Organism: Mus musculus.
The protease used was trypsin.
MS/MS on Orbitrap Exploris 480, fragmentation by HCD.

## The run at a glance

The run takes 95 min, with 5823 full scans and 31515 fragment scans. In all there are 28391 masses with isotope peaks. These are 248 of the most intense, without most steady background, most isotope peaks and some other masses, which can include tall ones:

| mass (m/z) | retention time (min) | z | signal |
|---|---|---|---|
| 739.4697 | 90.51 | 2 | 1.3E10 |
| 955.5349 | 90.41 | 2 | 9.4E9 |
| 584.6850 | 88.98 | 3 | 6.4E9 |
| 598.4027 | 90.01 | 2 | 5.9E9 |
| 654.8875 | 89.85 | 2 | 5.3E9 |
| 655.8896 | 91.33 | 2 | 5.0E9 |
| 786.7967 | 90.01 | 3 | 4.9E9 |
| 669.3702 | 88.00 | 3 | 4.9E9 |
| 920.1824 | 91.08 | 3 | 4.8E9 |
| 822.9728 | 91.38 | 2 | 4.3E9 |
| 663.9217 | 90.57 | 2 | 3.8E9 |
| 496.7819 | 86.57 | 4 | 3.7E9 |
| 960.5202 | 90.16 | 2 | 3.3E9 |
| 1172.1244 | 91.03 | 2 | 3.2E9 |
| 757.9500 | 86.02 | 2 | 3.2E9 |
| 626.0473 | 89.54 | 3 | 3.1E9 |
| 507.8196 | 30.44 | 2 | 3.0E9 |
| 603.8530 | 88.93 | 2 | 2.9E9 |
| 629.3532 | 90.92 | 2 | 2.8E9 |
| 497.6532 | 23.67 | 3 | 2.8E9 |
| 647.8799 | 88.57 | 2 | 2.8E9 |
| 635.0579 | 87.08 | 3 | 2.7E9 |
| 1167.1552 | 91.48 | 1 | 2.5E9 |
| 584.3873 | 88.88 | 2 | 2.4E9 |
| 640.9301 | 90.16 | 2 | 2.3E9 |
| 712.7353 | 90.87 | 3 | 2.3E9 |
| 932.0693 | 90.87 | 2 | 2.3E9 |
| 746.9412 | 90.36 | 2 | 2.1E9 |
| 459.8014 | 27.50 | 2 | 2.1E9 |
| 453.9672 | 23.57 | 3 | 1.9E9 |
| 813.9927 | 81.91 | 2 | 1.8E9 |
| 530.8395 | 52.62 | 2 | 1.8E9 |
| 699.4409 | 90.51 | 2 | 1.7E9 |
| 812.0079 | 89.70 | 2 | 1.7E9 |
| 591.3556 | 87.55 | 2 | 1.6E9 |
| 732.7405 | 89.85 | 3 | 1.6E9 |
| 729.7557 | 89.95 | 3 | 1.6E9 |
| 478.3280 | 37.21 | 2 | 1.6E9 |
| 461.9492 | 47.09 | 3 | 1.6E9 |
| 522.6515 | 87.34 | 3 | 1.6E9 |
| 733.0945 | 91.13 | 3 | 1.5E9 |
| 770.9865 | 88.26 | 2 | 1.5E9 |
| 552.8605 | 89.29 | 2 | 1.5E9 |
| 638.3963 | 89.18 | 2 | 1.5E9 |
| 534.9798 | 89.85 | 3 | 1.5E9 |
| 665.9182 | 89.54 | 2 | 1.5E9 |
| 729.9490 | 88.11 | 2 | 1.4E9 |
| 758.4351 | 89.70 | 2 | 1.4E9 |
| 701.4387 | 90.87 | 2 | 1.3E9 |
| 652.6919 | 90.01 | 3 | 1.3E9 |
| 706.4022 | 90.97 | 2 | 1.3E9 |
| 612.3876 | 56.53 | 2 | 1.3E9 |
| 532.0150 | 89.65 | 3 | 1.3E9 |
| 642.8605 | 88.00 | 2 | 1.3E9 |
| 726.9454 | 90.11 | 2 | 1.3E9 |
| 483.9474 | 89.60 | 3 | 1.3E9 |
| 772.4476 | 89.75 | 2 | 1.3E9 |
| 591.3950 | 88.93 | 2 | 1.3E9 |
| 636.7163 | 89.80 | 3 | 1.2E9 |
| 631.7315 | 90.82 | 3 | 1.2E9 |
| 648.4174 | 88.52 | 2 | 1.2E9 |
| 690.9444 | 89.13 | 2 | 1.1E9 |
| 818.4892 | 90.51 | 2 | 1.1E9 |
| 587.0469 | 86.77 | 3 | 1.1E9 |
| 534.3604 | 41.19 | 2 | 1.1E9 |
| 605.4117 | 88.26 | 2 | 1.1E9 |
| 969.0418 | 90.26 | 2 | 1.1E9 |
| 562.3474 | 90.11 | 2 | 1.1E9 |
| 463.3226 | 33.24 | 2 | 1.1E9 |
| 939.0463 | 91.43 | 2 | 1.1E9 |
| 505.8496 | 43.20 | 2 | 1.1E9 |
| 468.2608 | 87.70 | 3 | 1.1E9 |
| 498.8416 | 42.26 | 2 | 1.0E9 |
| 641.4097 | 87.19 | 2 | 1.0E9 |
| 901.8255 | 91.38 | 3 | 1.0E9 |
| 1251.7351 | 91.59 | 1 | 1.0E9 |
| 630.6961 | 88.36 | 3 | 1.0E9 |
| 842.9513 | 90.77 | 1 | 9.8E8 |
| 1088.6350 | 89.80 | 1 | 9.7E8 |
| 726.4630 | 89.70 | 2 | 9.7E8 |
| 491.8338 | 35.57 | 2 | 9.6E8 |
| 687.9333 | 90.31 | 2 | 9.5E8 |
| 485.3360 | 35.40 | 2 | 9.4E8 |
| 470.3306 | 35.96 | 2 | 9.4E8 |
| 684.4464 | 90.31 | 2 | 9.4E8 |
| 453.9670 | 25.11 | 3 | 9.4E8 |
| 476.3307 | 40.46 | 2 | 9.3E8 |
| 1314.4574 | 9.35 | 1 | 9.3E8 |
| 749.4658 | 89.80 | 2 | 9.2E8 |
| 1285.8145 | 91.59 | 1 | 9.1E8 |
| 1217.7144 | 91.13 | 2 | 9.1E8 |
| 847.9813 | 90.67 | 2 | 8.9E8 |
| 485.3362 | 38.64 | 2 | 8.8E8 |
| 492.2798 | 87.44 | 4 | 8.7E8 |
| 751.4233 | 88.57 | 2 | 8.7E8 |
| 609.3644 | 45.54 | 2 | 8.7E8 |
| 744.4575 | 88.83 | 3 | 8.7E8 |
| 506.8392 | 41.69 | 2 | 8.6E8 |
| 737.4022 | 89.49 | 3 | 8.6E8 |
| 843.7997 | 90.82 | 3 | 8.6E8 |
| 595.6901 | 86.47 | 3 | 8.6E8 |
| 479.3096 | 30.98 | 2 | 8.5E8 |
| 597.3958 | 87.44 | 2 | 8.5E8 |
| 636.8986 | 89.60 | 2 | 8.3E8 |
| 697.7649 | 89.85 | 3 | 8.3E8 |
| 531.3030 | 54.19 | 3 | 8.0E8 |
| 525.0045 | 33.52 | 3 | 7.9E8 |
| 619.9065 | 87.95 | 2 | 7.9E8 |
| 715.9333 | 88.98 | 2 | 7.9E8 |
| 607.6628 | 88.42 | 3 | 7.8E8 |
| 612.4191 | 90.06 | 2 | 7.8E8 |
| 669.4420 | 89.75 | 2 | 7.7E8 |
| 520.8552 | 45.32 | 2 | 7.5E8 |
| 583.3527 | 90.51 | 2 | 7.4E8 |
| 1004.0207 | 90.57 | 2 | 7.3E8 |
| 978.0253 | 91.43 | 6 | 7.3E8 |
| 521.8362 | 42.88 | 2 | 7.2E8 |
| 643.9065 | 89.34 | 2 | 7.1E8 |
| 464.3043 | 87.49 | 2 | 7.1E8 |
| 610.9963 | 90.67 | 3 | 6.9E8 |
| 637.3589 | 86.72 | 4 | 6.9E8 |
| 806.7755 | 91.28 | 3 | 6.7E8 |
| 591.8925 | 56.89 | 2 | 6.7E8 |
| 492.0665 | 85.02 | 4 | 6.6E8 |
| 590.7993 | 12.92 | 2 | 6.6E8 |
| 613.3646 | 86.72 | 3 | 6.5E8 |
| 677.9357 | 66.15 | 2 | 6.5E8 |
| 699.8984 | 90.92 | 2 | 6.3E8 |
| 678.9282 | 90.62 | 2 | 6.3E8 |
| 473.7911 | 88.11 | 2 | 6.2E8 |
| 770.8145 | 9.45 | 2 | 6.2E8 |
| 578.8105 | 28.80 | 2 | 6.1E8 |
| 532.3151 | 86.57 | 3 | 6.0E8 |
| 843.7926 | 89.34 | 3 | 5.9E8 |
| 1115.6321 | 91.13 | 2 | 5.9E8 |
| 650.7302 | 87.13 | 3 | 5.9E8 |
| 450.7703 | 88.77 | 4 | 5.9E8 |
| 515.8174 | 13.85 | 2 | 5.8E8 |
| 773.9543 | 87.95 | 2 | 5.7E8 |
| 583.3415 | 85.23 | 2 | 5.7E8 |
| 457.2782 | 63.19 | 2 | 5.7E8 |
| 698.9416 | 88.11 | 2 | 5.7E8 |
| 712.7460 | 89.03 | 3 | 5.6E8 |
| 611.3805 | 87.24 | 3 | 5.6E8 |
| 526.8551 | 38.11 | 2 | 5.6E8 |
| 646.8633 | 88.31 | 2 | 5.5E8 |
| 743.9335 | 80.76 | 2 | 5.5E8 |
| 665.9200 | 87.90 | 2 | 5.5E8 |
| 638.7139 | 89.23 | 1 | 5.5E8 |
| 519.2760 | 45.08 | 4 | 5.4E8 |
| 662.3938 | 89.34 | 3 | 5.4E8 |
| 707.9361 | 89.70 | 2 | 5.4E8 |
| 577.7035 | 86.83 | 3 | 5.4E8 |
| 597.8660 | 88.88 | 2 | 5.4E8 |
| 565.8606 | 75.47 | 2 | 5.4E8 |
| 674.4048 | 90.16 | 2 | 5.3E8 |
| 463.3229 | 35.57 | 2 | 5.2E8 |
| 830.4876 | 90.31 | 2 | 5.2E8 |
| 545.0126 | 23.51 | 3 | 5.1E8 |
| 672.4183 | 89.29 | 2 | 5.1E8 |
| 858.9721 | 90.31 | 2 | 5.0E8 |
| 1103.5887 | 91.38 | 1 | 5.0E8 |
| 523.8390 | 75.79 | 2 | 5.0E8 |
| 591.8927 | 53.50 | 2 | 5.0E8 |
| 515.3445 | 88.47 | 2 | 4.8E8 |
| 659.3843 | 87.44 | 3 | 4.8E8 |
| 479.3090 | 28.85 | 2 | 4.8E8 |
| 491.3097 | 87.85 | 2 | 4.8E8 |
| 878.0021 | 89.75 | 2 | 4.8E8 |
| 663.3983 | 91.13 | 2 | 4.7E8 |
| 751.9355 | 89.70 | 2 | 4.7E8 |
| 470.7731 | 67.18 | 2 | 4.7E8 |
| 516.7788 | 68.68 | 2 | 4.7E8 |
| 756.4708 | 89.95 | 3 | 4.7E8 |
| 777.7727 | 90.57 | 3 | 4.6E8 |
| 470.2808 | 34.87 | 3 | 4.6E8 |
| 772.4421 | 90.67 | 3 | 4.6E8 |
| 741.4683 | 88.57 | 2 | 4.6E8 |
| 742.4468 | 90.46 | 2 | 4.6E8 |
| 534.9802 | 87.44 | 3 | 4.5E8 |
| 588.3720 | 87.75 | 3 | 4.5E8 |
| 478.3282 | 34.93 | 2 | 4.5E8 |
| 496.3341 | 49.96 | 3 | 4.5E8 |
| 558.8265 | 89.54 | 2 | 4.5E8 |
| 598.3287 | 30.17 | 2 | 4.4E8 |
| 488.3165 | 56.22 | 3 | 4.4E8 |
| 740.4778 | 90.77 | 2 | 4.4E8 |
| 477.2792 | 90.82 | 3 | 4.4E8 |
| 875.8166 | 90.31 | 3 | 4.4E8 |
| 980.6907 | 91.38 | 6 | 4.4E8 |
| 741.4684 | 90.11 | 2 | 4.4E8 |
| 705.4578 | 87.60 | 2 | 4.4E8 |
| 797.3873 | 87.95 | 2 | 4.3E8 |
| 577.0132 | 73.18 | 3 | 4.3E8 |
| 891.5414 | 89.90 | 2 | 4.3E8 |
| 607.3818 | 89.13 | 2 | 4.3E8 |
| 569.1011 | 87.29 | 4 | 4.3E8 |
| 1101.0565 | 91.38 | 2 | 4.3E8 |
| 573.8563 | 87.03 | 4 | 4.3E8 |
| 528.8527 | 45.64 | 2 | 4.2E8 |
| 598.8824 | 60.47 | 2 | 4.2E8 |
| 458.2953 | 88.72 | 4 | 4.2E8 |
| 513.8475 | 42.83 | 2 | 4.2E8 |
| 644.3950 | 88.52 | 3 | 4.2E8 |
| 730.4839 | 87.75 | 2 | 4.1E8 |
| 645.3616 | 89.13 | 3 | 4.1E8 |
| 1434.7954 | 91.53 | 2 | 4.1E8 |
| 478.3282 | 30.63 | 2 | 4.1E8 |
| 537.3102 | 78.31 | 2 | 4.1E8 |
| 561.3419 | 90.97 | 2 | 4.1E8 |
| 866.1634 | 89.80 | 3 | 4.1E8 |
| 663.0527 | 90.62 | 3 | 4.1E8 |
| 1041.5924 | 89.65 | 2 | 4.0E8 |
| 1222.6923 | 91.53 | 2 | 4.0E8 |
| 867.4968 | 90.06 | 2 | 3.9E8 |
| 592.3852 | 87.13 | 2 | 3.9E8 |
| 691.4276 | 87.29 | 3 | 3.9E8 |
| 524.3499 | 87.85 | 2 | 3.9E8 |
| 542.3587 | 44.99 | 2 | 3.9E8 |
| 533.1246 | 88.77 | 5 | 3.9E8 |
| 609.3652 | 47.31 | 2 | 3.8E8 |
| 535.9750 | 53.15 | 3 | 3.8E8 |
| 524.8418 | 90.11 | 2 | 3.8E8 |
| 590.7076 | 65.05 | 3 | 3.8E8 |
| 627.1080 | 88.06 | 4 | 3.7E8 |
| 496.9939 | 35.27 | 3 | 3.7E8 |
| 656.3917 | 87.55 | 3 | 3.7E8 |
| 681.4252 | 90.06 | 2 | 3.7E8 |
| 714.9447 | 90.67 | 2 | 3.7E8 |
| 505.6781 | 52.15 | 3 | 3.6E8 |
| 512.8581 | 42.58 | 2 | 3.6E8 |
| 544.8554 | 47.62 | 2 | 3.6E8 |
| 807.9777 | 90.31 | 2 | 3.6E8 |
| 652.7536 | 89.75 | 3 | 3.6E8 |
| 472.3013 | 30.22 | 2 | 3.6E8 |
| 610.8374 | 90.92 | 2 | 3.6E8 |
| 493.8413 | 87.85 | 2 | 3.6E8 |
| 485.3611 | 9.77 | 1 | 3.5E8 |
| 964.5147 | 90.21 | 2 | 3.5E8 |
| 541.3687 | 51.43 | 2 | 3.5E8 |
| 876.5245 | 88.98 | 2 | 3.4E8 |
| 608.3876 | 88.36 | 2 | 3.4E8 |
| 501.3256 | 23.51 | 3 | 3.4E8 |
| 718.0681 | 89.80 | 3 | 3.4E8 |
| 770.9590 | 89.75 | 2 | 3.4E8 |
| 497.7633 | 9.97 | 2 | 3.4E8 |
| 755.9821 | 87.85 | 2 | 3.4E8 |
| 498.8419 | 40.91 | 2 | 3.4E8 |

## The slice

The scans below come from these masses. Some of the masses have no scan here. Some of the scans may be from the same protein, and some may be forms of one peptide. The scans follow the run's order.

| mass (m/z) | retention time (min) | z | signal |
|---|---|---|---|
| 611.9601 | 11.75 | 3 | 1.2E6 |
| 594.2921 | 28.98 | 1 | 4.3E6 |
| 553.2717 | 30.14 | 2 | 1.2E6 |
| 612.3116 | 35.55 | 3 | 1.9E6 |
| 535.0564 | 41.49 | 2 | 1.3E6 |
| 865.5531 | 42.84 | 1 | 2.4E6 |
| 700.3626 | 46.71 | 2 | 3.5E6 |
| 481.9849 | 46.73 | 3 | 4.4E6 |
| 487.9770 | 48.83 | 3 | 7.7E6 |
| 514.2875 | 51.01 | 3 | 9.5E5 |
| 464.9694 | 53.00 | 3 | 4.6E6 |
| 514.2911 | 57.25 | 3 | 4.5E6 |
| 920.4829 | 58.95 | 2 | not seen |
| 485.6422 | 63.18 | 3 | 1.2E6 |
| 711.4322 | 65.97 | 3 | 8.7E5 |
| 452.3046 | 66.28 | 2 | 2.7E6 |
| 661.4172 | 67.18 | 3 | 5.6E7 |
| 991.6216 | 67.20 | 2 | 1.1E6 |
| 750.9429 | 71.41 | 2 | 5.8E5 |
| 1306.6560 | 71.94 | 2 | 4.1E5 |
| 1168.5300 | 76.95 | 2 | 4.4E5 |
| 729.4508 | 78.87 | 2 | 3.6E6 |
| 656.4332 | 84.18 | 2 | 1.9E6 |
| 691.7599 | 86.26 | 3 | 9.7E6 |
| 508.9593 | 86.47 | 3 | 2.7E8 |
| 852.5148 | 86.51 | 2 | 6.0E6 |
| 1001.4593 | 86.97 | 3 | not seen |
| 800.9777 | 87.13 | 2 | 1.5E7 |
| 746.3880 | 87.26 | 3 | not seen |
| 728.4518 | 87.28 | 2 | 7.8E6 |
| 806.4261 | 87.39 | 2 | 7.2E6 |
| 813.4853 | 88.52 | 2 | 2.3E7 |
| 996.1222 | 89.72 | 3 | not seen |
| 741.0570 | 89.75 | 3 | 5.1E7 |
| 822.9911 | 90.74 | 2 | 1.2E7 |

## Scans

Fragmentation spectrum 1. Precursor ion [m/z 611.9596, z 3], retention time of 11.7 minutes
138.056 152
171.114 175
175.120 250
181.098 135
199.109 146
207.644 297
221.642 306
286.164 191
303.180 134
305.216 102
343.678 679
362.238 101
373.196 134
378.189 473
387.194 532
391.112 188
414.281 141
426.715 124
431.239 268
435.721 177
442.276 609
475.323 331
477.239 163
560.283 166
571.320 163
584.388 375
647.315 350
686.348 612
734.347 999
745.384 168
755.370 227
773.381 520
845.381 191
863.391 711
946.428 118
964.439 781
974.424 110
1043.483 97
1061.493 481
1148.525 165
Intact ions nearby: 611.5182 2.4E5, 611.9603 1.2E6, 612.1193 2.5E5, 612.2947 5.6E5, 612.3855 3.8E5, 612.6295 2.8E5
Peaks accounted for: 734.347 is y7, 964.439 is y9, 863.391 is y8, 343.678 is b3^2, 686.348 is b3, 442.276 is b1, 387.194 is b4^2, 773.381 is b4, 1061.493 is y10, 378.189 is b4-H2O^2, 647.315 is y6, 221.642 is b1^2, 431.239 is y4, 175.120 is y1, 755.370 is b4-H2O, 845.381 is y8-H2O, 286.164 is b2^2, 435.721 is b5^2, 171.114 is int PT-CO, 745.384 is a4, 560.283 is y5, 1148.525 is y11, 477.239 is b6-H2O^2, 571.320 is b2, 199.109 is int PT, 414.281 is a1, 181.098 is int PT-H2O, 303.180 is y3, 426.715 is b5-H2O^2, 946.428 is y9-H2O, 305.216 is whole tag, 1043.483 is y10-H2O
Best match: (tmtpro)-HEDSPTESSEQGAR
Estimated probability: 0.99
Also possible: nothing close
Source protein: Apoptosis-stimulating of p53 protein 1 (Ppp1r13b, Q62415)

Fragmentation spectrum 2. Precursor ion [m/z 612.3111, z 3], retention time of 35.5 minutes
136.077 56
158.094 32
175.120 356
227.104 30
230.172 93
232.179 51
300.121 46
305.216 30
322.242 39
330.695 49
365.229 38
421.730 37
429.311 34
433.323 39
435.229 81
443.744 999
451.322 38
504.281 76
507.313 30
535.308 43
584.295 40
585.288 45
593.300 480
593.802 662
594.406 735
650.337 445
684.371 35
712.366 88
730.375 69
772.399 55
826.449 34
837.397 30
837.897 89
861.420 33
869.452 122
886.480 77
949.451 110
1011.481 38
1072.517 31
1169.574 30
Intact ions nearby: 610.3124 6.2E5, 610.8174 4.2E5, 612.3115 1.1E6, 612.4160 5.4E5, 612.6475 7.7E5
Peaks accounted for: 443.744 is y7^2, 593.802 is y10^2+i, 593.300 is y10^2, 650.337 is b3, 175.120 is y1, 869.452 is y7-NH3, 949.451 is b6, 712.366 is int PERTVE, 435.229 is y7-NH3^2, 886.480 is y7, 504.281 is y4, 772.399 is y6-NH3, 330.695 is y5^2, 300.121 is int DPS, 535.308 is b2, 584.295 is y10-H2O^2, 158.094 is y1-NH3, 507.313 is a2, 305.216 is whole tag, 227.104 is int PE
Best match: (tmtpro)-TEDPSDPERTVER
Estimated probability: 0.99
Also possible: nothing close
Source protein: Ryanodine receptor 2 (Ryr2, E9Q401)

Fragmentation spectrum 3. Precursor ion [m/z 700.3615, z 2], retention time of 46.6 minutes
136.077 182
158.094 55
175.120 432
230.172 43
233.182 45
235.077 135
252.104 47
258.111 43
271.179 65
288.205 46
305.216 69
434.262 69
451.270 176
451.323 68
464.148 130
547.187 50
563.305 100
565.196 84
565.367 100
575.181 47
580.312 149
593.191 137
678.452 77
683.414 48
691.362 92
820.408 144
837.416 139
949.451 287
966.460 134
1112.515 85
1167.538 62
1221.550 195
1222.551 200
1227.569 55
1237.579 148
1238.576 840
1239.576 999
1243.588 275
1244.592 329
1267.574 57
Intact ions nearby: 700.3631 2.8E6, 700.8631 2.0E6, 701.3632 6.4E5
Peaks accounted for: 175.120 is y1, 949.451 is b5, 136.077 is immonium Y, 451.270 is y3, 580.312 is y4, 820.408 is b4, 837.416 is y6, 966.460 is y7, 563.305 is b2, 691.362 is b3, 1112.515 is b6, 434.262 is b1, 305.216 is whole tag, 271.179 is y2-NH3, 158.094 is y1-NH3, 288.205 is y2
Best match: (tmtpro)-EEQEEYIR
Estimated probability: 0.99
Also possible: nothing close
Source protein: Unconventional myosin-XV (Myo15a, Q9QZZ4) (or a close relative)

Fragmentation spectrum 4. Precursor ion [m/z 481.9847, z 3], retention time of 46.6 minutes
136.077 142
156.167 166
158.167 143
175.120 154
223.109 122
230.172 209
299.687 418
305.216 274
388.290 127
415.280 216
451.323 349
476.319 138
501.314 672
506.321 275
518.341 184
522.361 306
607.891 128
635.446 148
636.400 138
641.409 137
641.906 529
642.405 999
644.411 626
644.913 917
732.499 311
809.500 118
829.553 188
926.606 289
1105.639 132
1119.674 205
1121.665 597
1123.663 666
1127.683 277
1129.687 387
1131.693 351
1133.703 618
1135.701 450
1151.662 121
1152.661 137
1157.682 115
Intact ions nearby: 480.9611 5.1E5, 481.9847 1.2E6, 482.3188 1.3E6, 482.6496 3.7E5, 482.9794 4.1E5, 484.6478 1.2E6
Peaks accounted for: 501.314 is b2-NH3, 299.687 is b3-NH3^2, 451.323 is y1, 732.499 is y4, 522.361 is y2, 926.606 is y6, 305.216 is whole tag, 415.280 is y5^2, 829.553 is y5, 518.341 is b2, 635.446 is y3, 809.500 is b5
Best match: (tmtpro)-GRPPPLAK(tmtpro)
Estimated probability: 0.99
Also possible: nothing close
Source protein: Protein FAM171B (Fam171b, Q14CH0)

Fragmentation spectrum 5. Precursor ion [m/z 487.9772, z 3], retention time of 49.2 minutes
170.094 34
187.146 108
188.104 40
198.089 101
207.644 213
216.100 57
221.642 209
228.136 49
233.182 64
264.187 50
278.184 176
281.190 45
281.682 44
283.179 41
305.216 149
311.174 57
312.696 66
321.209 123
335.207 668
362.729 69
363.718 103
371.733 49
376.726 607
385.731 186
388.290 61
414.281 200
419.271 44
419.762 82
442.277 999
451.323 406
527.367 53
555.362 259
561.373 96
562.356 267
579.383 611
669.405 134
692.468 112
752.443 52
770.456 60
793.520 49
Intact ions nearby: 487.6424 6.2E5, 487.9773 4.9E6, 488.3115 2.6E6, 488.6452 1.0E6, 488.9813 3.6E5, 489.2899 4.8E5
Peaks accounted for: 442.277 is b1, 335.207 is b3^2, 579.383 is y2, 376.726 is b4-H2O^2, 451.323 is y1, 562.356 is y2-NH3, 555.362 is b2, 221.642 is b1^2, 414.281 is a1, 385.731 is b4^2, 278.184 is b2^2, 305.216 is whole tag, 669.405 is b3, 692.468 is y3, 198.089 is int NT-H2O, 561.373 is y2-H2O, 770.456 is b4, 216.100 is int NT, 527.367 is a2, 752.443 is b4-H2O, 793.520 is y4, 228.136 is int LN, 281.682 is y2-NH3^2, 188.104 is int NT-CO
Best match: (tmtpro)-HLNTIQK(tmtpro)
Estimated probability: 0.99
Also possible: nothing close
Source protein: Serine/threonine-protein kinase TAO1 (Taok1, Q5F2E8)

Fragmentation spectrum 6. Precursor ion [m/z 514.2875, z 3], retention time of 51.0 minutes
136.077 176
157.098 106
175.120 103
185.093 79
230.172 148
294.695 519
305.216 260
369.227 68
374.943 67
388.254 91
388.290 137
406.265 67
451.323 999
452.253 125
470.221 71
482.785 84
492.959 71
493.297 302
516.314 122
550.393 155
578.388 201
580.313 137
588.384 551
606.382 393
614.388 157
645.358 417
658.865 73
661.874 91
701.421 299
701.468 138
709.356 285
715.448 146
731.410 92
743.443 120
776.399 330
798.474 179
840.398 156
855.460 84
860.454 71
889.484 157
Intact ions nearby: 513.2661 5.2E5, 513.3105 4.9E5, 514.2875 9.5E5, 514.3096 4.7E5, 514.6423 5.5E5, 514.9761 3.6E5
Peaks accounted for: 451.323 is y1, 588.384 is y2, 294.695 is y2^2, 645.358 is b3-CH4SO, 776.399 is b4-CH4SO, 709.356 is b3, 305.216 is whole tag, 889.484 is b5-CH4SO, 840.398 is b4, 701.468 is y3, 580.313 is b2, 452.253 is b1, 516.314 is b2-CH4SO, 492.959 is prec-CH4SO^3
Best match: (tmtpro)-M(ox)QEMLHK(tmtpro)
Estimated probability: 0.90
Also possible: nothing close
Source protein: Septin-4 (Septin4, P28661)

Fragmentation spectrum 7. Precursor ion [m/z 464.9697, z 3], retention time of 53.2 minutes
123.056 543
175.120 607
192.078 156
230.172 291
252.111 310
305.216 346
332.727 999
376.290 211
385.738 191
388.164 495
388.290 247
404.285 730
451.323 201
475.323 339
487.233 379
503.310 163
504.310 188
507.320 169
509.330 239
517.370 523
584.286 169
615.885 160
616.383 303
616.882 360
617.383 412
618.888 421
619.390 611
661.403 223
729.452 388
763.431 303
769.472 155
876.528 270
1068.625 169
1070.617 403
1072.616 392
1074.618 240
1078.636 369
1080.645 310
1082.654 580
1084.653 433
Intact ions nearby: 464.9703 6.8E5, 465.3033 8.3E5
Peaks accounted for: 332.727 is y3^2, 404.285 is b1, 175.120 is y1, 517.370 is b2, 729.452 is b4, 305.216 is whole tag, 876.528 is y5, 376.290 is a1
Best match: (tmtpro)-VLPDGK(tmtpro)R
Estimated probability: 0.90
Also possible: nothing close
Source protein: Angio-associated migratory cell protein (Aamp, J3QN89)

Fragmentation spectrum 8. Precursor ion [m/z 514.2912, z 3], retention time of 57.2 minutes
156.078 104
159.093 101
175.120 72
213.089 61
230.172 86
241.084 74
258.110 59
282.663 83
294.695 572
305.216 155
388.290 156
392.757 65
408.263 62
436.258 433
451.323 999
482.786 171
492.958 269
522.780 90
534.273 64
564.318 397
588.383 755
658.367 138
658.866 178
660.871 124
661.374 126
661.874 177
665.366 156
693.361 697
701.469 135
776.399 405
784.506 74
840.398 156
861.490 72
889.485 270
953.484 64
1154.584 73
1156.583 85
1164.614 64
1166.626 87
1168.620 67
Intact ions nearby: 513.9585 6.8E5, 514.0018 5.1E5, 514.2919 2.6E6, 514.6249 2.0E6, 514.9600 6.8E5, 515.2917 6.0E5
Same precursor as scan 6, but 6 min later. A modification may sit on another residue here, which would move the fragments between the two sites. The peaks in common include that scan's b4, y1, y2, y2^2 and y3.
Peaks accounted for: 451.323 is y1, 588.383 is y2, 693.361 is b3, 294.695 is y2^2, 436.258 is b1, 776.399 is b4-CH4SO, 564.318 is b2, 889.485 is b5-CH4SO, 492.958 is prec-CH4SO^3, 665.366 is a3, 840.398 is b4, 305.216 is whole tag, 701.469 is y3, 784.506 is y4-CH4SO, 953.484 is b5, 408.263 is a1, 258.110 is int QE
Best match: (tmtpro)-MQEM(ox)LHK(tmtpro)
Estimated probability: 0.99
Also possible: nothing close
Source protein: Septin-4 (Septin4, P28661)

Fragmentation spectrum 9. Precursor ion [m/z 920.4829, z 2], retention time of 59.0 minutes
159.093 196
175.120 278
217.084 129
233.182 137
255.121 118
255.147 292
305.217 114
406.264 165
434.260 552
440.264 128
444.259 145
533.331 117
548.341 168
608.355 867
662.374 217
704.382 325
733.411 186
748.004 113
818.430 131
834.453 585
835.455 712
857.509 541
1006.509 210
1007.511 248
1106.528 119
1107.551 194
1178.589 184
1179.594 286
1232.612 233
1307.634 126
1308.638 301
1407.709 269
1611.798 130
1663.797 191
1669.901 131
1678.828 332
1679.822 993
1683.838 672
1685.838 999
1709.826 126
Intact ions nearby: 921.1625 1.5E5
Peaks accounted for: 608.355 is y6, 834.453 is y8, 434.260 is b1, 255.147 is y2-NH3, 175.120 is y1, 1007.511 is b7+i, 1232.612 is b9, 662.374 is b3, 1006.509 is b7, 1107.551 is y11, 733.411 is b4, 1178.589 is y12, 406.264 is a1, 440.264 is y4, 1307.634 is y13, 533.331 is b2, 305.217 is whole tag
Best match: (tmtpro)-EVEAGSEPEPAPAPR
Estimated probability: 0.99
Also possible: nothing close
Source protein: E3 ubiquitin-protein ligase RNF135 (Rnf135, Q9CWS1)

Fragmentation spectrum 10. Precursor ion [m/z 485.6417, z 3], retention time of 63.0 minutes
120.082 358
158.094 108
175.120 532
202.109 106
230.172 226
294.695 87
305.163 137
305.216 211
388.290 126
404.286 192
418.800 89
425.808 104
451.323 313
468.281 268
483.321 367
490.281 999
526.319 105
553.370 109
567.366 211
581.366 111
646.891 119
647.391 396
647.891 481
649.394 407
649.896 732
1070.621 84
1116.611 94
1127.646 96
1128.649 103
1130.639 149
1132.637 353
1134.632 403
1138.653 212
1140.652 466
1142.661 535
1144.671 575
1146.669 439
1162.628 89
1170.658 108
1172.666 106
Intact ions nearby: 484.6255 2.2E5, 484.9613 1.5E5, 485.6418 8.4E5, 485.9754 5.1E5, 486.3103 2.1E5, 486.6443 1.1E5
Peaks accounted for: 490.281 is y4, 175.120 is y1, 483.321 is b3^2, 120.082 is immonium F, 567.366 is b5^2, 305.216 is whole tag, 404.286 is b1, 305.163 is y2-NH3, 158.094 is y1-NH3, 526.319 is y6^2, 418.800 is b2^2
Best match: (tmtpro)-VK(tmtpro)EPAFR
Estimated probability: 0.98
Also possible: nothing close
Source protein: Small vasohibin-binding protein (Svbp, Q99LQ4)

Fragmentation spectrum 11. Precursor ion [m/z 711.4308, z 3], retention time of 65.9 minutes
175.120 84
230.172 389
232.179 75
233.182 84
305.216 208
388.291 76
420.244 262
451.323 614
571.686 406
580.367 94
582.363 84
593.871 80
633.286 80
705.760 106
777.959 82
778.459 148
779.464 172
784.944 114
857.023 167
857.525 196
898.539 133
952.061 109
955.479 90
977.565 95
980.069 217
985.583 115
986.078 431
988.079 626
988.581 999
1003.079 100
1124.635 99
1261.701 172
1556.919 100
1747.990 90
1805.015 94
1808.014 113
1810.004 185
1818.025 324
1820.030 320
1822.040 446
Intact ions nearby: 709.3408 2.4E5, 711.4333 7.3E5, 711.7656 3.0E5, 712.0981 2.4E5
Peaks accounted for: 451.323 is y1, 571.686 is y9^3, 420.244 is b1, 305.216 is whole tag, 857.525 is y9^2+i, 857.023 is y9^2, 898.539 is y5, 784.944 is b8^2, 705.760 is prec-NH3^3, 1124.635 is y7
Best match: (tmtpro)-DK(tmtpro)RPEGYNLK(tmtpro)
Estimated probability: 0.99
Also possible: nothing close
Source protein: Serine/threonine-protein phosphatase 2A 55 kDa regulatory subunit B alpha isoform (Ppp2r2a, Q6P1F6) (or a close relative)

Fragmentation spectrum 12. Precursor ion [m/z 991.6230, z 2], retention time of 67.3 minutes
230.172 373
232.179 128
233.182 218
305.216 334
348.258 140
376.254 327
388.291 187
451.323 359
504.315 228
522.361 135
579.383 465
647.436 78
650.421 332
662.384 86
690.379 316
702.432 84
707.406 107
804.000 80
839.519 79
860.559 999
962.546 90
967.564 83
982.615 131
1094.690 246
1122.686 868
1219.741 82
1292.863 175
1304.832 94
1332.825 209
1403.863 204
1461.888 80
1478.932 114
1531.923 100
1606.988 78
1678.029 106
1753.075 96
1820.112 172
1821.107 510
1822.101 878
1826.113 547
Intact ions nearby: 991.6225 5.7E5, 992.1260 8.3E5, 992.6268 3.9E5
Peaks accounted for: 860.559 is y6, 1122.686 is b5, 579.383 is y3, 451.323 is y1, 305.216 is whole tag, 650.421 is y4, 376.254 is b1, 690.379 is b4, 1094.690 is a5, 504.315 is b2, 1332.825 is b7, 1403.863 is b8, 1292.863 is y7, 348.258 is a1, 522.361 is y2, 982.615 is prec-H2O^2, 1478.932 is y9, 1531.923 is b10, 1304.832 is a7, 662.384 is a4, 702.432 is b8^2, 1219.741 is b6, 804.000 is y10^2, 1606.988 is y10
Best match: (tmtpro)-AQGEK(tmtpro)PLAGAK(tmtpro)
Estimated probability: 0.99
Also possible: nothing close
Source protein: Putative adenosylhomocysteinase 3 (Ahcyl2, Q68FL4) (or a close relative)

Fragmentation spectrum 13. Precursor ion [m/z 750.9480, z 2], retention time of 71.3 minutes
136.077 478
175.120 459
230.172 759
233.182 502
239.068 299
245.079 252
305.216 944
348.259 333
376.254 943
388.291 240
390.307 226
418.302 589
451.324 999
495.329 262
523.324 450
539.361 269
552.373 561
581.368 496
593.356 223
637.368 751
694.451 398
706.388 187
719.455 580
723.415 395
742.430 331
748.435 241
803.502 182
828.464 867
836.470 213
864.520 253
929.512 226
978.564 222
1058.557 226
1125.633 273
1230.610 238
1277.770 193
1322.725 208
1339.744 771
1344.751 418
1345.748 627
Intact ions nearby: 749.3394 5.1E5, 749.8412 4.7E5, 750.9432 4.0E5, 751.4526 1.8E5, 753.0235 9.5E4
Peaks accounted for: 451.324 is y1, 305.216 is whole tag, 376.254 is b1, 637.368 is b3, 552.373 is y2, 523.324 is b2, 348.259 is a1, 742.430 is prec-NH3^2, 1125.633 is y7, 495.329 is a2, 864.520 is y5, 978.564 is y6
Best match: (tmtpro)-AFNNPTTK(tmtpro)
Estimated probability: 0.90
Also possible: nothing close
Source protein: Ubiquitin carboxyl-terminal hydrolase 45 (Usp45, Q8K387)

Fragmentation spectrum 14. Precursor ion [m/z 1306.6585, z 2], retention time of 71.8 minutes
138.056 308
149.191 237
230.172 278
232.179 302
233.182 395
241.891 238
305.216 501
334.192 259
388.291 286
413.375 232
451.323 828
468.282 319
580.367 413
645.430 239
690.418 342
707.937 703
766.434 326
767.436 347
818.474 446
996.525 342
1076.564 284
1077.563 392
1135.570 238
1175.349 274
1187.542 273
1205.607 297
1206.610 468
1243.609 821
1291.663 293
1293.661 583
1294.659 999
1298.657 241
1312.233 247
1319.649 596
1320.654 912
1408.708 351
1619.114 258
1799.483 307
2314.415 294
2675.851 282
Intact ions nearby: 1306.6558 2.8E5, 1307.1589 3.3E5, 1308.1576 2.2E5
Peaks accounted for: 1320.654 is b8+i, 451.323 is y1, 1319.649 is b8, 1293.661 is y9, 305.216 is whole tag, 818.474 is b4, 580.367 is y2, 996.525 is y6, 690.418 is b3, 766.434 is y4, 1205.607 is b7, 1291.663 is a8, 1076.564 is b6
Best match: (ac)-SQK(tmtpro)QEEENPAEETGEEK(tmtpro)
Estimated probability: 0.99
Also possible: nothing close
Source protein: Alpha-endosulfine (Ensa, P60840)

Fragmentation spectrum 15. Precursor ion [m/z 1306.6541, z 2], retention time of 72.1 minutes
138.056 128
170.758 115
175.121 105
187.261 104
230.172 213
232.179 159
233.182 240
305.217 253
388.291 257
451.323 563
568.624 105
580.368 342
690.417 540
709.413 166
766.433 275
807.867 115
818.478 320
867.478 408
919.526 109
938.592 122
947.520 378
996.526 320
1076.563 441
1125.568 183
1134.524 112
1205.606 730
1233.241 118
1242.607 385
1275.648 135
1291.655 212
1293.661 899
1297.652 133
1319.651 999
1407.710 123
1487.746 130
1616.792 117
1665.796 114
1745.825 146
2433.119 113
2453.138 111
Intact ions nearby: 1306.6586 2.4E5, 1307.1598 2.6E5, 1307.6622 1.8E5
The same precursor as scan 14 and at about the same time. Shared peaks include that scan's b6, b7, b8, y1, y2, y4, y6 and y9.
Peaks accounted for: 1319.651 is b8, 1293.661 is y9, 1205.606 is b7, 451.323 is y1, 690.417 is b3, 1076.563 is b6, 867.478 is y5, 947.520 is b5, 580.368 is y2, 818.478 is b4, 996.526 is y6, 766.433 is y4, 305.217 is whole tag, 1291.655 is a8, 1125.568 is y7, 709.413 is y3, 1745.825 is b12, 1275.648 is y9-H2O, 1297.652 is prec-H2O^2, 1487.746 is b10, 1407.710 is y10, 1616.792 is b11, 1665.796 is y12, 919.526 is a5
Best match: (ac)-SQK(tmtpro)QEEENPAEETGEEK(tmtpro)
Estimated probability: 0.99
Also possible: nothing close
Source protein: Alpha-endosulfine (Ensa, P60840)

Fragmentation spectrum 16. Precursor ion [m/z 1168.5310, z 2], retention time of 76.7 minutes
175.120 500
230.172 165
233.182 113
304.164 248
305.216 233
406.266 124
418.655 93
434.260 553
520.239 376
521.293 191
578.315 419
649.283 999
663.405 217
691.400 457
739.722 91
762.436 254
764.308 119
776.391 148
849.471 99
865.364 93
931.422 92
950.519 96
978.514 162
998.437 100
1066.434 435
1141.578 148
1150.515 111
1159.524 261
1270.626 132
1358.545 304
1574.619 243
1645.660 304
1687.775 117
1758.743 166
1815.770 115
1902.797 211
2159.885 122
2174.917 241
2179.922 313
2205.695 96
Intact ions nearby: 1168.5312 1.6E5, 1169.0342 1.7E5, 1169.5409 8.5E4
Peaks accounted for: 649.283 is y5, 434.260 is b1, 175.120 is y1, 691.400 is b4, 1066.434 is y9, 578.315 is b3, 520.239 is y4, 1358.545 is y11, 1645.660 is y14, 1159.524 is prec-H2O^2, 762.436 is b5, 304.164 is y2, 1574.619 is y13, 305.216 is whole tag, 663.405 is a4, 1902.797 is y17, 521.293 is b2, 1758.743 is y15, 978.514 is b7, 1141.578 is b8, 1270.626 is b9, 406.266 is a1, 764.308 is y6, 1687.775 is b13, 1815.770 is y16, 849.471 is b6, 950.519 is a7, 865.364 is y7
Best match: (tmtpro)-ESGIASEYESNTDESEER
Estimated probability: 0.99
Also possible: nothing close
Source protein: Carboxyl-terminal PDZ ligand of neuronal nitric oxide synthase protein (Nos1ap, Q9D3A8)

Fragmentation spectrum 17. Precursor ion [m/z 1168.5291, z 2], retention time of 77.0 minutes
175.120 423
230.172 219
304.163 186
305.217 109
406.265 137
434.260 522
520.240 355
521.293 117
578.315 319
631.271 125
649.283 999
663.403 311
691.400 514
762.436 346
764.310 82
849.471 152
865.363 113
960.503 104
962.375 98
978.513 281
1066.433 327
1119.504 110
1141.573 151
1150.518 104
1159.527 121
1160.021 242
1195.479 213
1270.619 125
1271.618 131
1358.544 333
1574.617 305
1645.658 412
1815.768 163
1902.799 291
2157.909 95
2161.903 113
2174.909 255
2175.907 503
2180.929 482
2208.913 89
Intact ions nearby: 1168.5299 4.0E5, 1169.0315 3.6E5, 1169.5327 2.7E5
The same precursor as scan 16 and at about the same time. Recurring here: that scan's y6, y7, y9, y11, y13, y14, y16 and y17.
Peaks accounted for: 649.283 is y5, 434.260 is b1, 691.400 is b4, 175.120 is y1, 1645.658 is y14, 520.240 is y4, 762.436 is b5, 1358.544 is y11, 1066.433 is y9, 578.315 is b3, 663.403 is a4, 1574.617 is y13, 1902.799 is y17, 978.513 is b7, 1160.021 is prec-NH3^2, 1195.479 is y10, 304.163 is y2, 1815.768 is y16, 849.471 is b6, 1141.573 is b8, 406.265 is a1, 1271.618 is b9+i, 1270.619 is b9, 631.271 is y5-H2O, 1159.527 is prec-H2O^2, 521.293 is b2, 865.363 is y7, 305.217 is whole tag, 960.503 is b7-H2O, 962.375 is y8-NH3, 764.310 is y6
Best match: (tmtpro)-ESGIASEYESNTDESEER
Estimated probability: 0.99
Also possible: nothing close
Source protein: Carboxyl-terminal PDZ ligand of neuronal nitric oxide synthase protein (Nos1ap, Q9D3A8)

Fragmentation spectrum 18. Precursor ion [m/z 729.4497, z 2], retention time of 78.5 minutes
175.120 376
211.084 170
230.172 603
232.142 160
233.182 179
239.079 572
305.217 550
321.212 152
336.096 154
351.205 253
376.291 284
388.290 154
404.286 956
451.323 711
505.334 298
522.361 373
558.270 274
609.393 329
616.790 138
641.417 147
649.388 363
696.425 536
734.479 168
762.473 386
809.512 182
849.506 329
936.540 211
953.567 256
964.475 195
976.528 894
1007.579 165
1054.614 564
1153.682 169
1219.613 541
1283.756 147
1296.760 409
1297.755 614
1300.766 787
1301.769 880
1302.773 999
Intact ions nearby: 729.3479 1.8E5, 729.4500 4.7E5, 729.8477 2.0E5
Peaks accounted for: 404.286 is b1, 451.323 is y1, 1054.614 is y8, 305.217 is whole tag, 696.425 is y4, 762.473 is b5, 522.361 is y2, 649.388 is b4, 609.393 is y3, 849.506 is b6, 505.334 is b2, 376.291 is a1, 953.567 is y7, 936.540 is b7, 809.512 is y5, 734.479 is a5, 1007.579 is b8
Best match: (tmtpro)-VTGSLSSAK(tmtpro)
Estimated probability: 0.99
Also possible: nothing close
Source protein: Flap endonuclease 1 (Fen1, P39749)

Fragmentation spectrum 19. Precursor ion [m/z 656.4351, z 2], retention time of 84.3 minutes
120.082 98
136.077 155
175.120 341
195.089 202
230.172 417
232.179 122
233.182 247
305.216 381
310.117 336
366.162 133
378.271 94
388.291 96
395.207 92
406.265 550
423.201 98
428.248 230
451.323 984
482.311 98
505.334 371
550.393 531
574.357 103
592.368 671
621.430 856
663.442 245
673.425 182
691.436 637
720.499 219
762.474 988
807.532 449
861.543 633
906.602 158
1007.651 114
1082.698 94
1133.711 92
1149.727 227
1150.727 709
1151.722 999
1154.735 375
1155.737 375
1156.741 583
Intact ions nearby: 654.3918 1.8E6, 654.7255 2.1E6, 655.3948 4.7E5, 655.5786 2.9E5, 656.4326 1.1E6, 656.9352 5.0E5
Peaks accounted for: 762.474 is b5, 451.323 is y1, 621.430 is y3, 592.368 is b3, 691.436 is b4, 861.543 is b6, 406.265 is b1, 550.393 is y2, 807.532 is y5, 305.216 is whole tag, 505.334 is b2, 663.442 is a4, 720.499 is y4, 673.425 is b4-H2O, 906.602 is y6, 574.357 is b3-H2O, 378.271 is a1
Best match: (tmtpro)-TVSVAVK(tmtpro)
Estimated probability: 0.99
Also possible: nothing close
Source protein: Activated CDC42 kinase 1 (Tnk2, O54967)

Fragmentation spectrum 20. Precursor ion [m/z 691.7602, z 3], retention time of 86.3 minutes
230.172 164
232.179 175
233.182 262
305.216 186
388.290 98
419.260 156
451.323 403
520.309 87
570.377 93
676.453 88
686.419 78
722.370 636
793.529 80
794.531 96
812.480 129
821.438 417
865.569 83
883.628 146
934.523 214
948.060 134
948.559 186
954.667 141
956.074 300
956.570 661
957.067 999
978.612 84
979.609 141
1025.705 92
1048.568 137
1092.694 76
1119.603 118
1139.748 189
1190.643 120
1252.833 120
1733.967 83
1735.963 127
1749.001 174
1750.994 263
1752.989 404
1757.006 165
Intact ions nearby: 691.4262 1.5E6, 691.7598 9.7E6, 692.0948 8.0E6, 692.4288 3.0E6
Peaks accounted for: 722.370 is b4, 821.438 is b5, 451.323 is y1, 934.523 is b6, 1139.748 is y5, 305.216 is whole tag, 419.260 is b1, 883.628 is y2, 954.667 is y3, 1048.568 is b7, 1252.833 is y6, 1190.643 is b9, 1119.603 is b8, 570.377 is y5^2, 1025.705 is y4, 676.453 is y7^2, 520.309 is b2
Best match: (tmtpro)-NTSDVINAAK(tmtpro)K(tmtpro)
Estimated probability: 0.99
Also possible: nothing close
Source protein: Catenin alpha-2 (Ctnna2, Q61301)

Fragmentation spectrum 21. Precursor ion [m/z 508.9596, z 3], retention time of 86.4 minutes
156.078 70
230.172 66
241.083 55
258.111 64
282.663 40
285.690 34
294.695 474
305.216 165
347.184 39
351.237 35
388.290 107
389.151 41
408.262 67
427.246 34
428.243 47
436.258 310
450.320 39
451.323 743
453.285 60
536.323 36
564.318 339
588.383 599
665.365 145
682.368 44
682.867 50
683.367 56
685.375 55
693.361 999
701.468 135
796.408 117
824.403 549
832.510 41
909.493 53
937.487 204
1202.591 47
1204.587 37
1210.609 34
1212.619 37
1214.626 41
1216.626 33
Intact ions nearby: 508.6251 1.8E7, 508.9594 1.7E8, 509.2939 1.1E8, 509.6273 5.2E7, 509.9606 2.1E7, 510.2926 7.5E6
Relative to scan 6, this peptide measures about 15.98 Da lighter. The peaks in common include that scan's y1, y2, y2^2 and y3. Moved by the same mass: that scan's b2 to 564.318, b3 to 693.361, b4 to 824.403.
Peaks accounted for: 693.361 is b3, 451.323 is y1, 588.383 is y2, 824.403 is b4, 294.695 is y2^2, 564.318 is b2, 436.258 is b1, 937.487 is b5, 305.216 is whole tag, 665.365 is a3, 701.468 is y3, 796.408 is a4, 408.262 is a1, 258.111 is int QE, 909.493 is a5, 389.151 is int QEM, 832.510 is y4, 536.323 is a2, 351.237 is y3^2
Best match: (tmtpro)-MQEMLHK(tmtpro)
Estimated probability: 0.99
Also possible: nothing close
Source protein: Septin-4 (Septin4, P28661)

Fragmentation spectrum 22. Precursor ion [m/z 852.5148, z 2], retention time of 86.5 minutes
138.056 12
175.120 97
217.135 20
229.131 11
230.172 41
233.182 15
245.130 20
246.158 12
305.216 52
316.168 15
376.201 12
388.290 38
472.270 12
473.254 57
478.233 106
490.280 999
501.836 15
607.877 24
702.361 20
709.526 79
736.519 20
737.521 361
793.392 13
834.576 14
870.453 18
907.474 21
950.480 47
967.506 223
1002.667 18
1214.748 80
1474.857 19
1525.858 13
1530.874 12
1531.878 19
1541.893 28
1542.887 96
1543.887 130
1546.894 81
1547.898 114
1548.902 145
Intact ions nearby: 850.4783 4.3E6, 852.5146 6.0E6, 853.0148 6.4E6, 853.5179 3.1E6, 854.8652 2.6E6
Peaks accounted for: 490.280 is y4, 737.521 is b1, 967.506 is y9, 478.233 is int PPAPD, 175.120 is y1, 1214.748 is b6, 709.526 is a1, 473.254 is y4-NH3, 305.216 is whole tag, 950.480 is y9-NH3, 607.877 is b6^2, 245.130 is int PF, 702.361 is y6, 217.135 is int PF-CO, 870.453 is y8, 1002.667 is b4, 316.168 is int PFA, 834.576 is b2, 472.270 is y4-H2O, 246.158 is y2, 376.201 is y3-NH3, 229.131 is y2-NH3
Best match: (tmtpro)-K(tmtpro)PPAPDPFAR
Estimated probability: 0.99
Also possible: nothing close
Source protein: Rho-associated protein kinase 2 (Rock2, P70336)

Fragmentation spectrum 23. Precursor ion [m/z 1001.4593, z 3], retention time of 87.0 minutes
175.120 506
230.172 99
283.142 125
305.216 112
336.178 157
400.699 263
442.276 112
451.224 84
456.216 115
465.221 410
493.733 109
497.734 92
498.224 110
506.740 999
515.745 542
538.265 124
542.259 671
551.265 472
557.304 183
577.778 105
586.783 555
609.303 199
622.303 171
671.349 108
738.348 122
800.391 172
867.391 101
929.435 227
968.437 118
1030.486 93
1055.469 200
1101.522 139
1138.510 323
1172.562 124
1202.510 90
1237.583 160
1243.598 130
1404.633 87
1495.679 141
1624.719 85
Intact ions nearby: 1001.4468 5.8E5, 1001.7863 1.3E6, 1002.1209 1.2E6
Peaks accounted for: 506.740 is b6-H2O^2, 542.259 is b7-H2O^2, 586.783 is b8^2, 515.745 is b6^2, 175.120 is y1, 551.265 is b7^2, 465.221 is b5^2, 1138.510 is y10-CH4SO, 400.699 is b4^2, 929.435 is b5, 1055.469 is y9, 609.303 is y5, 557.304 is b2, 800.391 is b4, 622.303 is b9^2, 1237.583 is y11-CH4SO, 336.178 is b3^2, 1495.679 is y14-CH4SO, 1101.522 is b7, 1243.598 is b9, 538.265 is y4, 1172.562 is b8, 738.348 is y6, 968.437 is y8, 456.216 is b5-H2O^2, 305.216 is whole tag, 442.276 is b1, 671.349 is b3, 577.778 is b8-H2O^2, 867.391 is y7, 1030.486 is b6, 1202.510 is y10, 1624.719 is y15-CH4SO
Best match: (tmtpro)-HDNEETAAAAEGSNVM(ox)STEEATFDR
Estimated probability: 0.90
Also possible: nothing close
Source protein: Syndetin (Vps50, Q8CI71)

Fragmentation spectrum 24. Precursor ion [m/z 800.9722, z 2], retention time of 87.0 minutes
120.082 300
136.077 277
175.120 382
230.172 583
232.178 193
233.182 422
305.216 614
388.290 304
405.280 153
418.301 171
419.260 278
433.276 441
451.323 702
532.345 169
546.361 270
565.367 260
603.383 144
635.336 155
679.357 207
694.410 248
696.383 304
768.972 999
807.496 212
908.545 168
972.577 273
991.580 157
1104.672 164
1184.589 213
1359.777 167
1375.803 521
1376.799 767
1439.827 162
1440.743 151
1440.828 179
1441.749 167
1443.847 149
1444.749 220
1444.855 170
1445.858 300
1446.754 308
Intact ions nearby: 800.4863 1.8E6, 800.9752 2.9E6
Peaks accounted for: 768.972 is prec-CH4SO^2, 451.323 is y1, 305.216 is whole tag, 433.276 is b1, 972.577 is b6-CH4SO, 546.361 is b2, 565.367 is y2, 694.410 is y3, 807.496 is y4, 908.545 is y5, 1104.672 is y7-CH4SO, 991.580 is y6-CH4SO, 405.280 is a1
Best match: (tmtpro)-QLM(ox)TLENK(tmtpro)
Estimated probability: 0.99
Also possible: nothing close
Source protein: Serine/threonine-protein kinase TAO1 (Taok1, Q5F2E8)

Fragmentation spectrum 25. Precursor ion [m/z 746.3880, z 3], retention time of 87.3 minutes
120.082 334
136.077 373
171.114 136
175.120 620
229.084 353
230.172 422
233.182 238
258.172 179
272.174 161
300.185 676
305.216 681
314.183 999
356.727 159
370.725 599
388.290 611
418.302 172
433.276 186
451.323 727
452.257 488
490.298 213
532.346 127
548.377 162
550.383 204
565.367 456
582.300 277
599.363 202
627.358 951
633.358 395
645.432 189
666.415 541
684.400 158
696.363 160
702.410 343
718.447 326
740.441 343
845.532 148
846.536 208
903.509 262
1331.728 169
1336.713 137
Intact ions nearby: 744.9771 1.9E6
Peaks accounted for: 314.183 is b3^2, 627.358 is b3, 451.323 is y1, 305.216 is whole tag, 370.725 is b4^2, 666.415 is y3, 452.257 is b5^2, 565.367 is y2, 136.077 is immonium Y, 740.441 is b4, 120.082 is immonium F, 582.300 is b7^2, 903.509 is b5, 490.298 is b2, 599.363 is a3, 433.276 is b1
Best match: (tmtpro)-QGHIYMEM(ox)NFTNK(tmtpro)
Estimated probability: 0.90
Also possible: (tmtpro)-QGHIYM(ox)EMNFTNK(tmtpro) - 0.05
Source protein: AP-2 complex subunit beta (Ap2b1, Q9DBG3)

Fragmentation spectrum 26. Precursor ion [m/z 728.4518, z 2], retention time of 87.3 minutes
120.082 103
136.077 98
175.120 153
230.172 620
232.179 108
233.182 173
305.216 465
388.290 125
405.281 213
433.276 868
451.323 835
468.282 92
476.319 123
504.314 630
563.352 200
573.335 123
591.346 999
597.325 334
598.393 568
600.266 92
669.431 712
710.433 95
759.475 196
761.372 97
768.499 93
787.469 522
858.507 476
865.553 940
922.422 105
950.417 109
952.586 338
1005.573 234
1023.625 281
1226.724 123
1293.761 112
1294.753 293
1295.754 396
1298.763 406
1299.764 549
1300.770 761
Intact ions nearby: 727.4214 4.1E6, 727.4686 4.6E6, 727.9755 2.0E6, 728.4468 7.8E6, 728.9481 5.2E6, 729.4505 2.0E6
Peaks accounted for: 591.346 is b3, 865.553 is y5, 433.276 is b1, 451.323 is y1, 669.431 is y3, 504.314 is b2, 598.393 is y2, 787.469 is b5, 858.507 is b6, 305.216 is whole tag, 952.586 is y6, 1023.625 is y7, 1005.573 is b7, 405.281 is a1, 563.352 is a3, 759.475 is a5, 573.335 is b3-H2O, 476.319 is a2, 120.082 is immonium F, 768.499 is y4, 468.282 is y6-NH3^2
Best match: (tmtpro)-QASPVAFK(tmtpro)
Estimated probability: 0.99
Also possible: nothing close
Source protein: Neuropeptide Y receptor type 1 (Npy1r, Q04573)

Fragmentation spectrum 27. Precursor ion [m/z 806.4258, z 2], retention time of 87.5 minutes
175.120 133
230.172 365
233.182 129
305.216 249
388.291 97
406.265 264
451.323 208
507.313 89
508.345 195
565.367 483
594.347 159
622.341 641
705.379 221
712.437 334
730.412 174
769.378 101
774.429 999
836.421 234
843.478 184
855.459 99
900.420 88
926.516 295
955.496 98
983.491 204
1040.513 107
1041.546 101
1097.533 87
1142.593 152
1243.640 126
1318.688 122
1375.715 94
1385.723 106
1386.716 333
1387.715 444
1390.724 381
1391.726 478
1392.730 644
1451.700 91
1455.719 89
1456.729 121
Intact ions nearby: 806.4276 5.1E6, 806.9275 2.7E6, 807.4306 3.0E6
Peaks accounted for: 774.429 is prec-CH4SO^2, 622.341 is b3, 565.367 is y3, 712.437 is y4, 926.516 is y6-CH4SO, 406.265 is b1, 305.216 is whole tag, 836.421 is b5-CH4SO, 705.379 is b4-CH4SO, 451.323 is y1, 983.491 is b6-CH4SO, 508.345 is y2, 843.478 is y5, 594.347 is a3, 1142.593 is y8-CH4SO, 1040.513 is b7-CH4SO, 769.378 is b4, 1041.546 is y7-CH4SO, 507.313 is b2, 900.420 is b5, 1097.533 is b8-CH4SO
Best match: (tmtpro)-TTDM(ox)MFGGK(tmtpro)
Estimated probability: 0.99
Also possible: nothing close
Source protein: Putative adenosylhomocysteinase 3 (Ahcyl2, Q68FL4)

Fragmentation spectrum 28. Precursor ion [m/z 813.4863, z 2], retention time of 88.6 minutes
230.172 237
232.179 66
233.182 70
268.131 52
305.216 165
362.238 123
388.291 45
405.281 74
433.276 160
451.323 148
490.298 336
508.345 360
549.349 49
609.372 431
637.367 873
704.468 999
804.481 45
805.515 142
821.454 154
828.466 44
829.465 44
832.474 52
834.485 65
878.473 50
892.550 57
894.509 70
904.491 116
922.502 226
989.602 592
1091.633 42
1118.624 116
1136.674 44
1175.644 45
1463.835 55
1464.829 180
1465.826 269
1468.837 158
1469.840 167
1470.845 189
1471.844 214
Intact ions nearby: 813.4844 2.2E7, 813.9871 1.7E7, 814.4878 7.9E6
Peaks accounted for: 704.468 is y4, 637.367 is b4, 989.602 is y7, 609.372 is a4, 508.345 is y2, 490.298 is b3, 922.502 is b7, 305.216 is whole tag, 433.276 is b2, 821.454 is b6, 451.323 is y1, 805.515 is y5, 362.238 is b1, 1118.624 is b9, 904.491 is b7-H2O, 405.281 is a2, 894.509 is a7, 892.550 is y6, 804.481 is prec-H2O^2, 1175.644 is b10, 1136.674 is y8
Best match: (tmtpro)-GAGFPSTPVGK(tmtpro)
Estimated probability: 0.99
Also possible: nothing close
Source protein: Protein LSM14 homolog B (Lsm14b, Q8CGC4)

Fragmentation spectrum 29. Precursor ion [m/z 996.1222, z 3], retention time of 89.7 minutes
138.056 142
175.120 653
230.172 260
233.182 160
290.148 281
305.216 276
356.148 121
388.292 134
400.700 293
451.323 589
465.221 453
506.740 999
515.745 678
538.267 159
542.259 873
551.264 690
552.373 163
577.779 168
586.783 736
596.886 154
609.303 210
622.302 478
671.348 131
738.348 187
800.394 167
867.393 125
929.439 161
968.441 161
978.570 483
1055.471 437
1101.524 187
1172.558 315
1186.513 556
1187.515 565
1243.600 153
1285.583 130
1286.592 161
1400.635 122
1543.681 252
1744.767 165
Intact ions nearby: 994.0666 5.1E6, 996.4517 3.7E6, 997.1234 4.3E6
Relative to scan 23, this peptide measures about 16.01 Da lighter. The peaks in common include that scan's b9^2, y1, y4, y5, y6, y7, y8 and y9. Moved by the same mass: scan 23's y10 to 1186.513.
Peaks accounted for: 506.740 is b6-H2O^2, 542.259 is b7-H2O^2, 586.783 is b8^2, 551.264 is b7^2, 515.745 is b6^2, 175.120 is y1, 1187.515 is y10+i, 1186.513 is y10, 622.302 is b9^2, 465.221 is b5^2, 1055.471 is y9, 1172.558 is b8, 400.700 is b4^2, 290.148 is y2, 305.216 is whole tag, 1543.681 is y14, 609.303 is y5, 1101.524 is b7, 738.348 is y6, 577.779 is b8-H2O^2, 800.394 is b4, 968.441 is y8, 929.439 is b5, 1286.592 is y11+i, 538.267 is y4, 1243.600 is b9, 671.348 is b3, 1285.583 is y11, 867.393 is y7
Best match: (tmtpro)-HDNEETAAAAEGSNVMSTEEATFDR
Estimated probability: 0.99
Also possible: nothing close
Source protein: Syndetin (Vps50, Q8CI71)

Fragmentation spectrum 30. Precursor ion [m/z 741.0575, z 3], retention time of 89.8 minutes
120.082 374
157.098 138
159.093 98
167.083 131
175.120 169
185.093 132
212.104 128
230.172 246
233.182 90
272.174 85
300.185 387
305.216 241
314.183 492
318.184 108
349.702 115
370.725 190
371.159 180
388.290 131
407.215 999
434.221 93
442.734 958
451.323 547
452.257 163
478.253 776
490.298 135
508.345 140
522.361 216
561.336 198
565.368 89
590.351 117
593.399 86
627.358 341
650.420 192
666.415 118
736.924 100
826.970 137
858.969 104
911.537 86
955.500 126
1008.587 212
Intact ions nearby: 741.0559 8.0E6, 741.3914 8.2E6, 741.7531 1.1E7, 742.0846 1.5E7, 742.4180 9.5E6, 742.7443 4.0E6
Against scan 25, this peptide measures about 15.99 Da lighter. The peaks in common include scan 25's b2, b3, b3^2, b4^2, b5^2, y1, y2 and y3.
Peaks accounted for: 451.323 is y1, 314.183 is b3^2, 120.082 is immonium F, 627.358 is b3, 305.216 is whole tag, 370.725 is b4^2, 452.257 is b5^2, 490.298 is b2, 666.415 is y3, 565.368 is y2
Best match: (tmtpro)-QGHIYMEMNFTNK(tmtpro)
Estimated probability: 0.99
Also possible: nothing close
Source protein: AP-2 complex subunit beta (Ap2b1, Q9DBG3)

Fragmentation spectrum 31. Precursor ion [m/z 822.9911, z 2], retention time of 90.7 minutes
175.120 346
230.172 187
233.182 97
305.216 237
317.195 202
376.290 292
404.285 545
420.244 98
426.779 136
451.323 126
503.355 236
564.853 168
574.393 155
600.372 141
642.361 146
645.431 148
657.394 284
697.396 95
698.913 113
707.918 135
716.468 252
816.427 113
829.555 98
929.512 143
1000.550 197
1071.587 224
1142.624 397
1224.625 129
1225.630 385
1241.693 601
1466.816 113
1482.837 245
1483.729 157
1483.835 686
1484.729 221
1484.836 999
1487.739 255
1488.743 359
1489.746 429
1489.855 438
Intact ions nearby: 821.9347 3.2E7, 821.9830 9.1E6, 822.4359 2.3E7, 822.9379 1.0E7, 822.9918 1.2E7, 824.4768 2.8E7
Peaks accounted for: 1241.693 is y13, 404.285 is b1, 1142.624 is y12, 175.120 is y1, 376.290 is a1, 716.468 is b5, 305.216 is whole tag, 503.355 is b2, 1071.587 is y11, 317.195 is y3, 1000.550 is y10, 574.393 is b3, 645.431 is b4, 642.361 is y6, 929.512 is y9, 816.427 is y8, 829.555 is b6
Best match: (tmtpro)-VVAAALSSPVEAAR
Estimated probability: 0.99
Also possible: nothing close
Source protein: Putative gag-pol protein (gag-pol, A0A346I7J8)

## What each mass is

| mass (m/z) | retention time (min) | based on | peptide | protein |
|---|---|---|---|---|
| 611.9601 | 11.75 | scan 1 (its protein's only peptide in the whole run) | (tmtpro)-HEDSPTESSEQGAR | Ppp1r13b (rests on one peptide) |
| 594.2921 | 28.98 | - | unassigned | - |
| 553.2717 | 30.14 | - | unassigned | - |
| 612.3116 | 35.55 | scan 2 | (tmtpro)-TEDPSDPERTVER | Ryr2 |
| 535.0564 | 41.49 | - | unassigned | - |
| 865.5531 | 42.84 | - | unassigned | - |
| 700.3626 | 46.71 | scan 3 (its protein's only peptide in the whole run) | (tmtpro)-EEQEEYIR | Myo15a (or a close relative) (rests on one peptide) |
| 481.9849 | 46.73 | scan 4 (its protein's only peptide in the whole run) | (tmtpro)-GRPPPLAK(tmtpro) | Fam171b (rests on one peptide) |
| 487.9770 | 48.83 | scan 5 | (tmtpro)-HLNTIQK(tmtpro) | Taok1 |
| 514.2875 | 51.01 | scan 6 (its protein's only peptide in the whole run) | (tmtpro)-M(ox)QEMLHK(tmtpro) | Septin4 (rests on one peptide) |
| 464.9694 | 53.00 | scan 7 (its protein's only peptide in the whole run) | (tmtpro)-VLPDGK(tmtpro)R | Aamp (rests on one peptide) |
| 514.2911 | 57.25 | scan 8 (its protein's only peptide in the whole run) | (tmtpro)-MQEM(ox)LHK(tmtpro) | Septin4 (rests on one peptide) |
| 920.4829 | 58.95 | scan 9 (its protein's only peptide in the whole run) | (tmtpro)-EVEAGSEPEPAPAPR | Rnf135 (rests on one peptide) |
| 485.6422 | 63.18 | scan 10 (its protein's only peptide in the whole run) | (tmtpro)-VK(tmtpro)EPAFR | Svbp (rests on one peptide) |
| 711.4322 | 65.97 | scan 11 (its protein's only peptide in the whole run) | (tmtpro)-DK(tmtpro)RPEGYNLK(tmtpro) | Ppp2r2a (or a close relative) (rests on one peptide) |
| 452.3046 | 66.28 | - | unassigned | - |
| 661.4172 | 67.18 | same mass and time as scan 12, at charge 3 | (tmtpro)-AQGEK(tmtpro)PLAGAK(tmtpro) | Ahcyl2 (or a close relative) |
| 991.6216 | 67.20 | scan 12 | (tmtpro)-AQGEK(tmtpro)PLAGAK(tmtpro) | Ahcyl2 (or a close relative) |
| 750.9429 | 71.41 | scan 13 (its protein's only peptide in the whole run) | (tmtpro)-AFNNPTTK(tmtpro) | Usp45 (rests on one peptide) |
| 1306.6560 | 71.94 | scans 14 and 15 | (ac)-SQK(tmtpro)QEEENPAEETGEEK(tmtpro) | Ensa |
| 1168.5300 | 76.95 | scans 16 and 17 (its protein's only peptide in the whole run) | (tmtpro)-ESGIASEYESNTDESEER | Nos1ap (rests on one peptide) |
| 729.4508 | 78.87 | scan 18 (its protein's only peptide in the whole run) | (tmtpro)-VTGSLSSAK(tmtpro) | Fen1 (rests on one peptide) |
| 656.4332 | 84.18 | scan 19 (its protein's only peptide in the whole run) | (tmtpro)-TVSVAVK(tmtpro) | Tnk2 (rests on one peptide) |
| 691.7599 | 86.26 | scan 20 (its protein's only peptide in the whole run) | (tmtpro)-NTSDVINAAK(tmtpro)K(tmtpro) | Ctnna2 (rests on one peptide) |
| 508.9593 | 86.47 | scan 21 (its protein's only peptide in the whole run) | (tmtpro)-MQEMLHK(tmtpro) | Septin4 (rests on one peptide) |
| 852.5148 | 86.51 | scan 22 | (tmtpro)-K(tmtpro)PPAPDPFAR | Rock2 |
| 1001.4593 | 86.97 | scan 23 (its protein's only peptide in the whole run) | (tmtpro)-HDNEETAAAAEGSNVM(ox)STEEATFDR | Vps50 (rests on one peptide) |
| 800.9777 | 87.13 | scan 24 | (tmtpro)-QLM(ox)TLENK(tmtpro) | Taok1 |
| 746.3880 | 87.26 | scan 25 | (tmtpro)-QGHIYMEM(ox)NFTNK(tmtpro) (site uncertain) | Ap2b1 |
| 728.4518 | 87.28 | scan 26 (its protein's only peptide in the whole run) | (tmtpro)-QASPVAFK(tmtpro) | Npy1r (rests on one peptide) |
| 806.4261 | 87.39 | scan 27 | (tmtpro)-TTDM(ox)MFGGK(tmtpro) | Ahcyl2 |
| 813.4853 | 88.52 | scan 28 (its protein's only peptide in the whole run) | (tmtpro)-GAGFPSTPVGK(tmtpro) | Lsm14b (rests on one peptide) |
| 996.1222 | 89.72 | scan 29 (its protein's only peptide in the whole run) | (tmtpro)-HDNEETAAAAEGSNVMSTEEATFDR | Vps50 (rests on one peptide) |
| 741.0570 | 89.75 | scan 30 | (tmtpro)-QGHIYMEMNFTNK(tmtpro) | Ap2b1 |
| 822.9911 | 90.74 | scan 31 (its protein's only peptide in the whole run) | (tmtpro)-VVAAALSSPVEAAR | gag-pol (rests on one peptide) |

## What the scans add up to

- Scans 5 and 24: 2 peptides of Serine/threonine-protein kinase TAO1 (Taok1, Q5F2E8). These scans cover residues 477-484 and 666-672 of its 1001 residues.
- Scans 12 and 27: 2 peptides of Putative adenosylhomocysteinase 3 (Ahcyl2, Q68FL4). These scans cover residues 220-230 and 387-395 of its 613 residues. 1 of the peptides could also come from a close relative.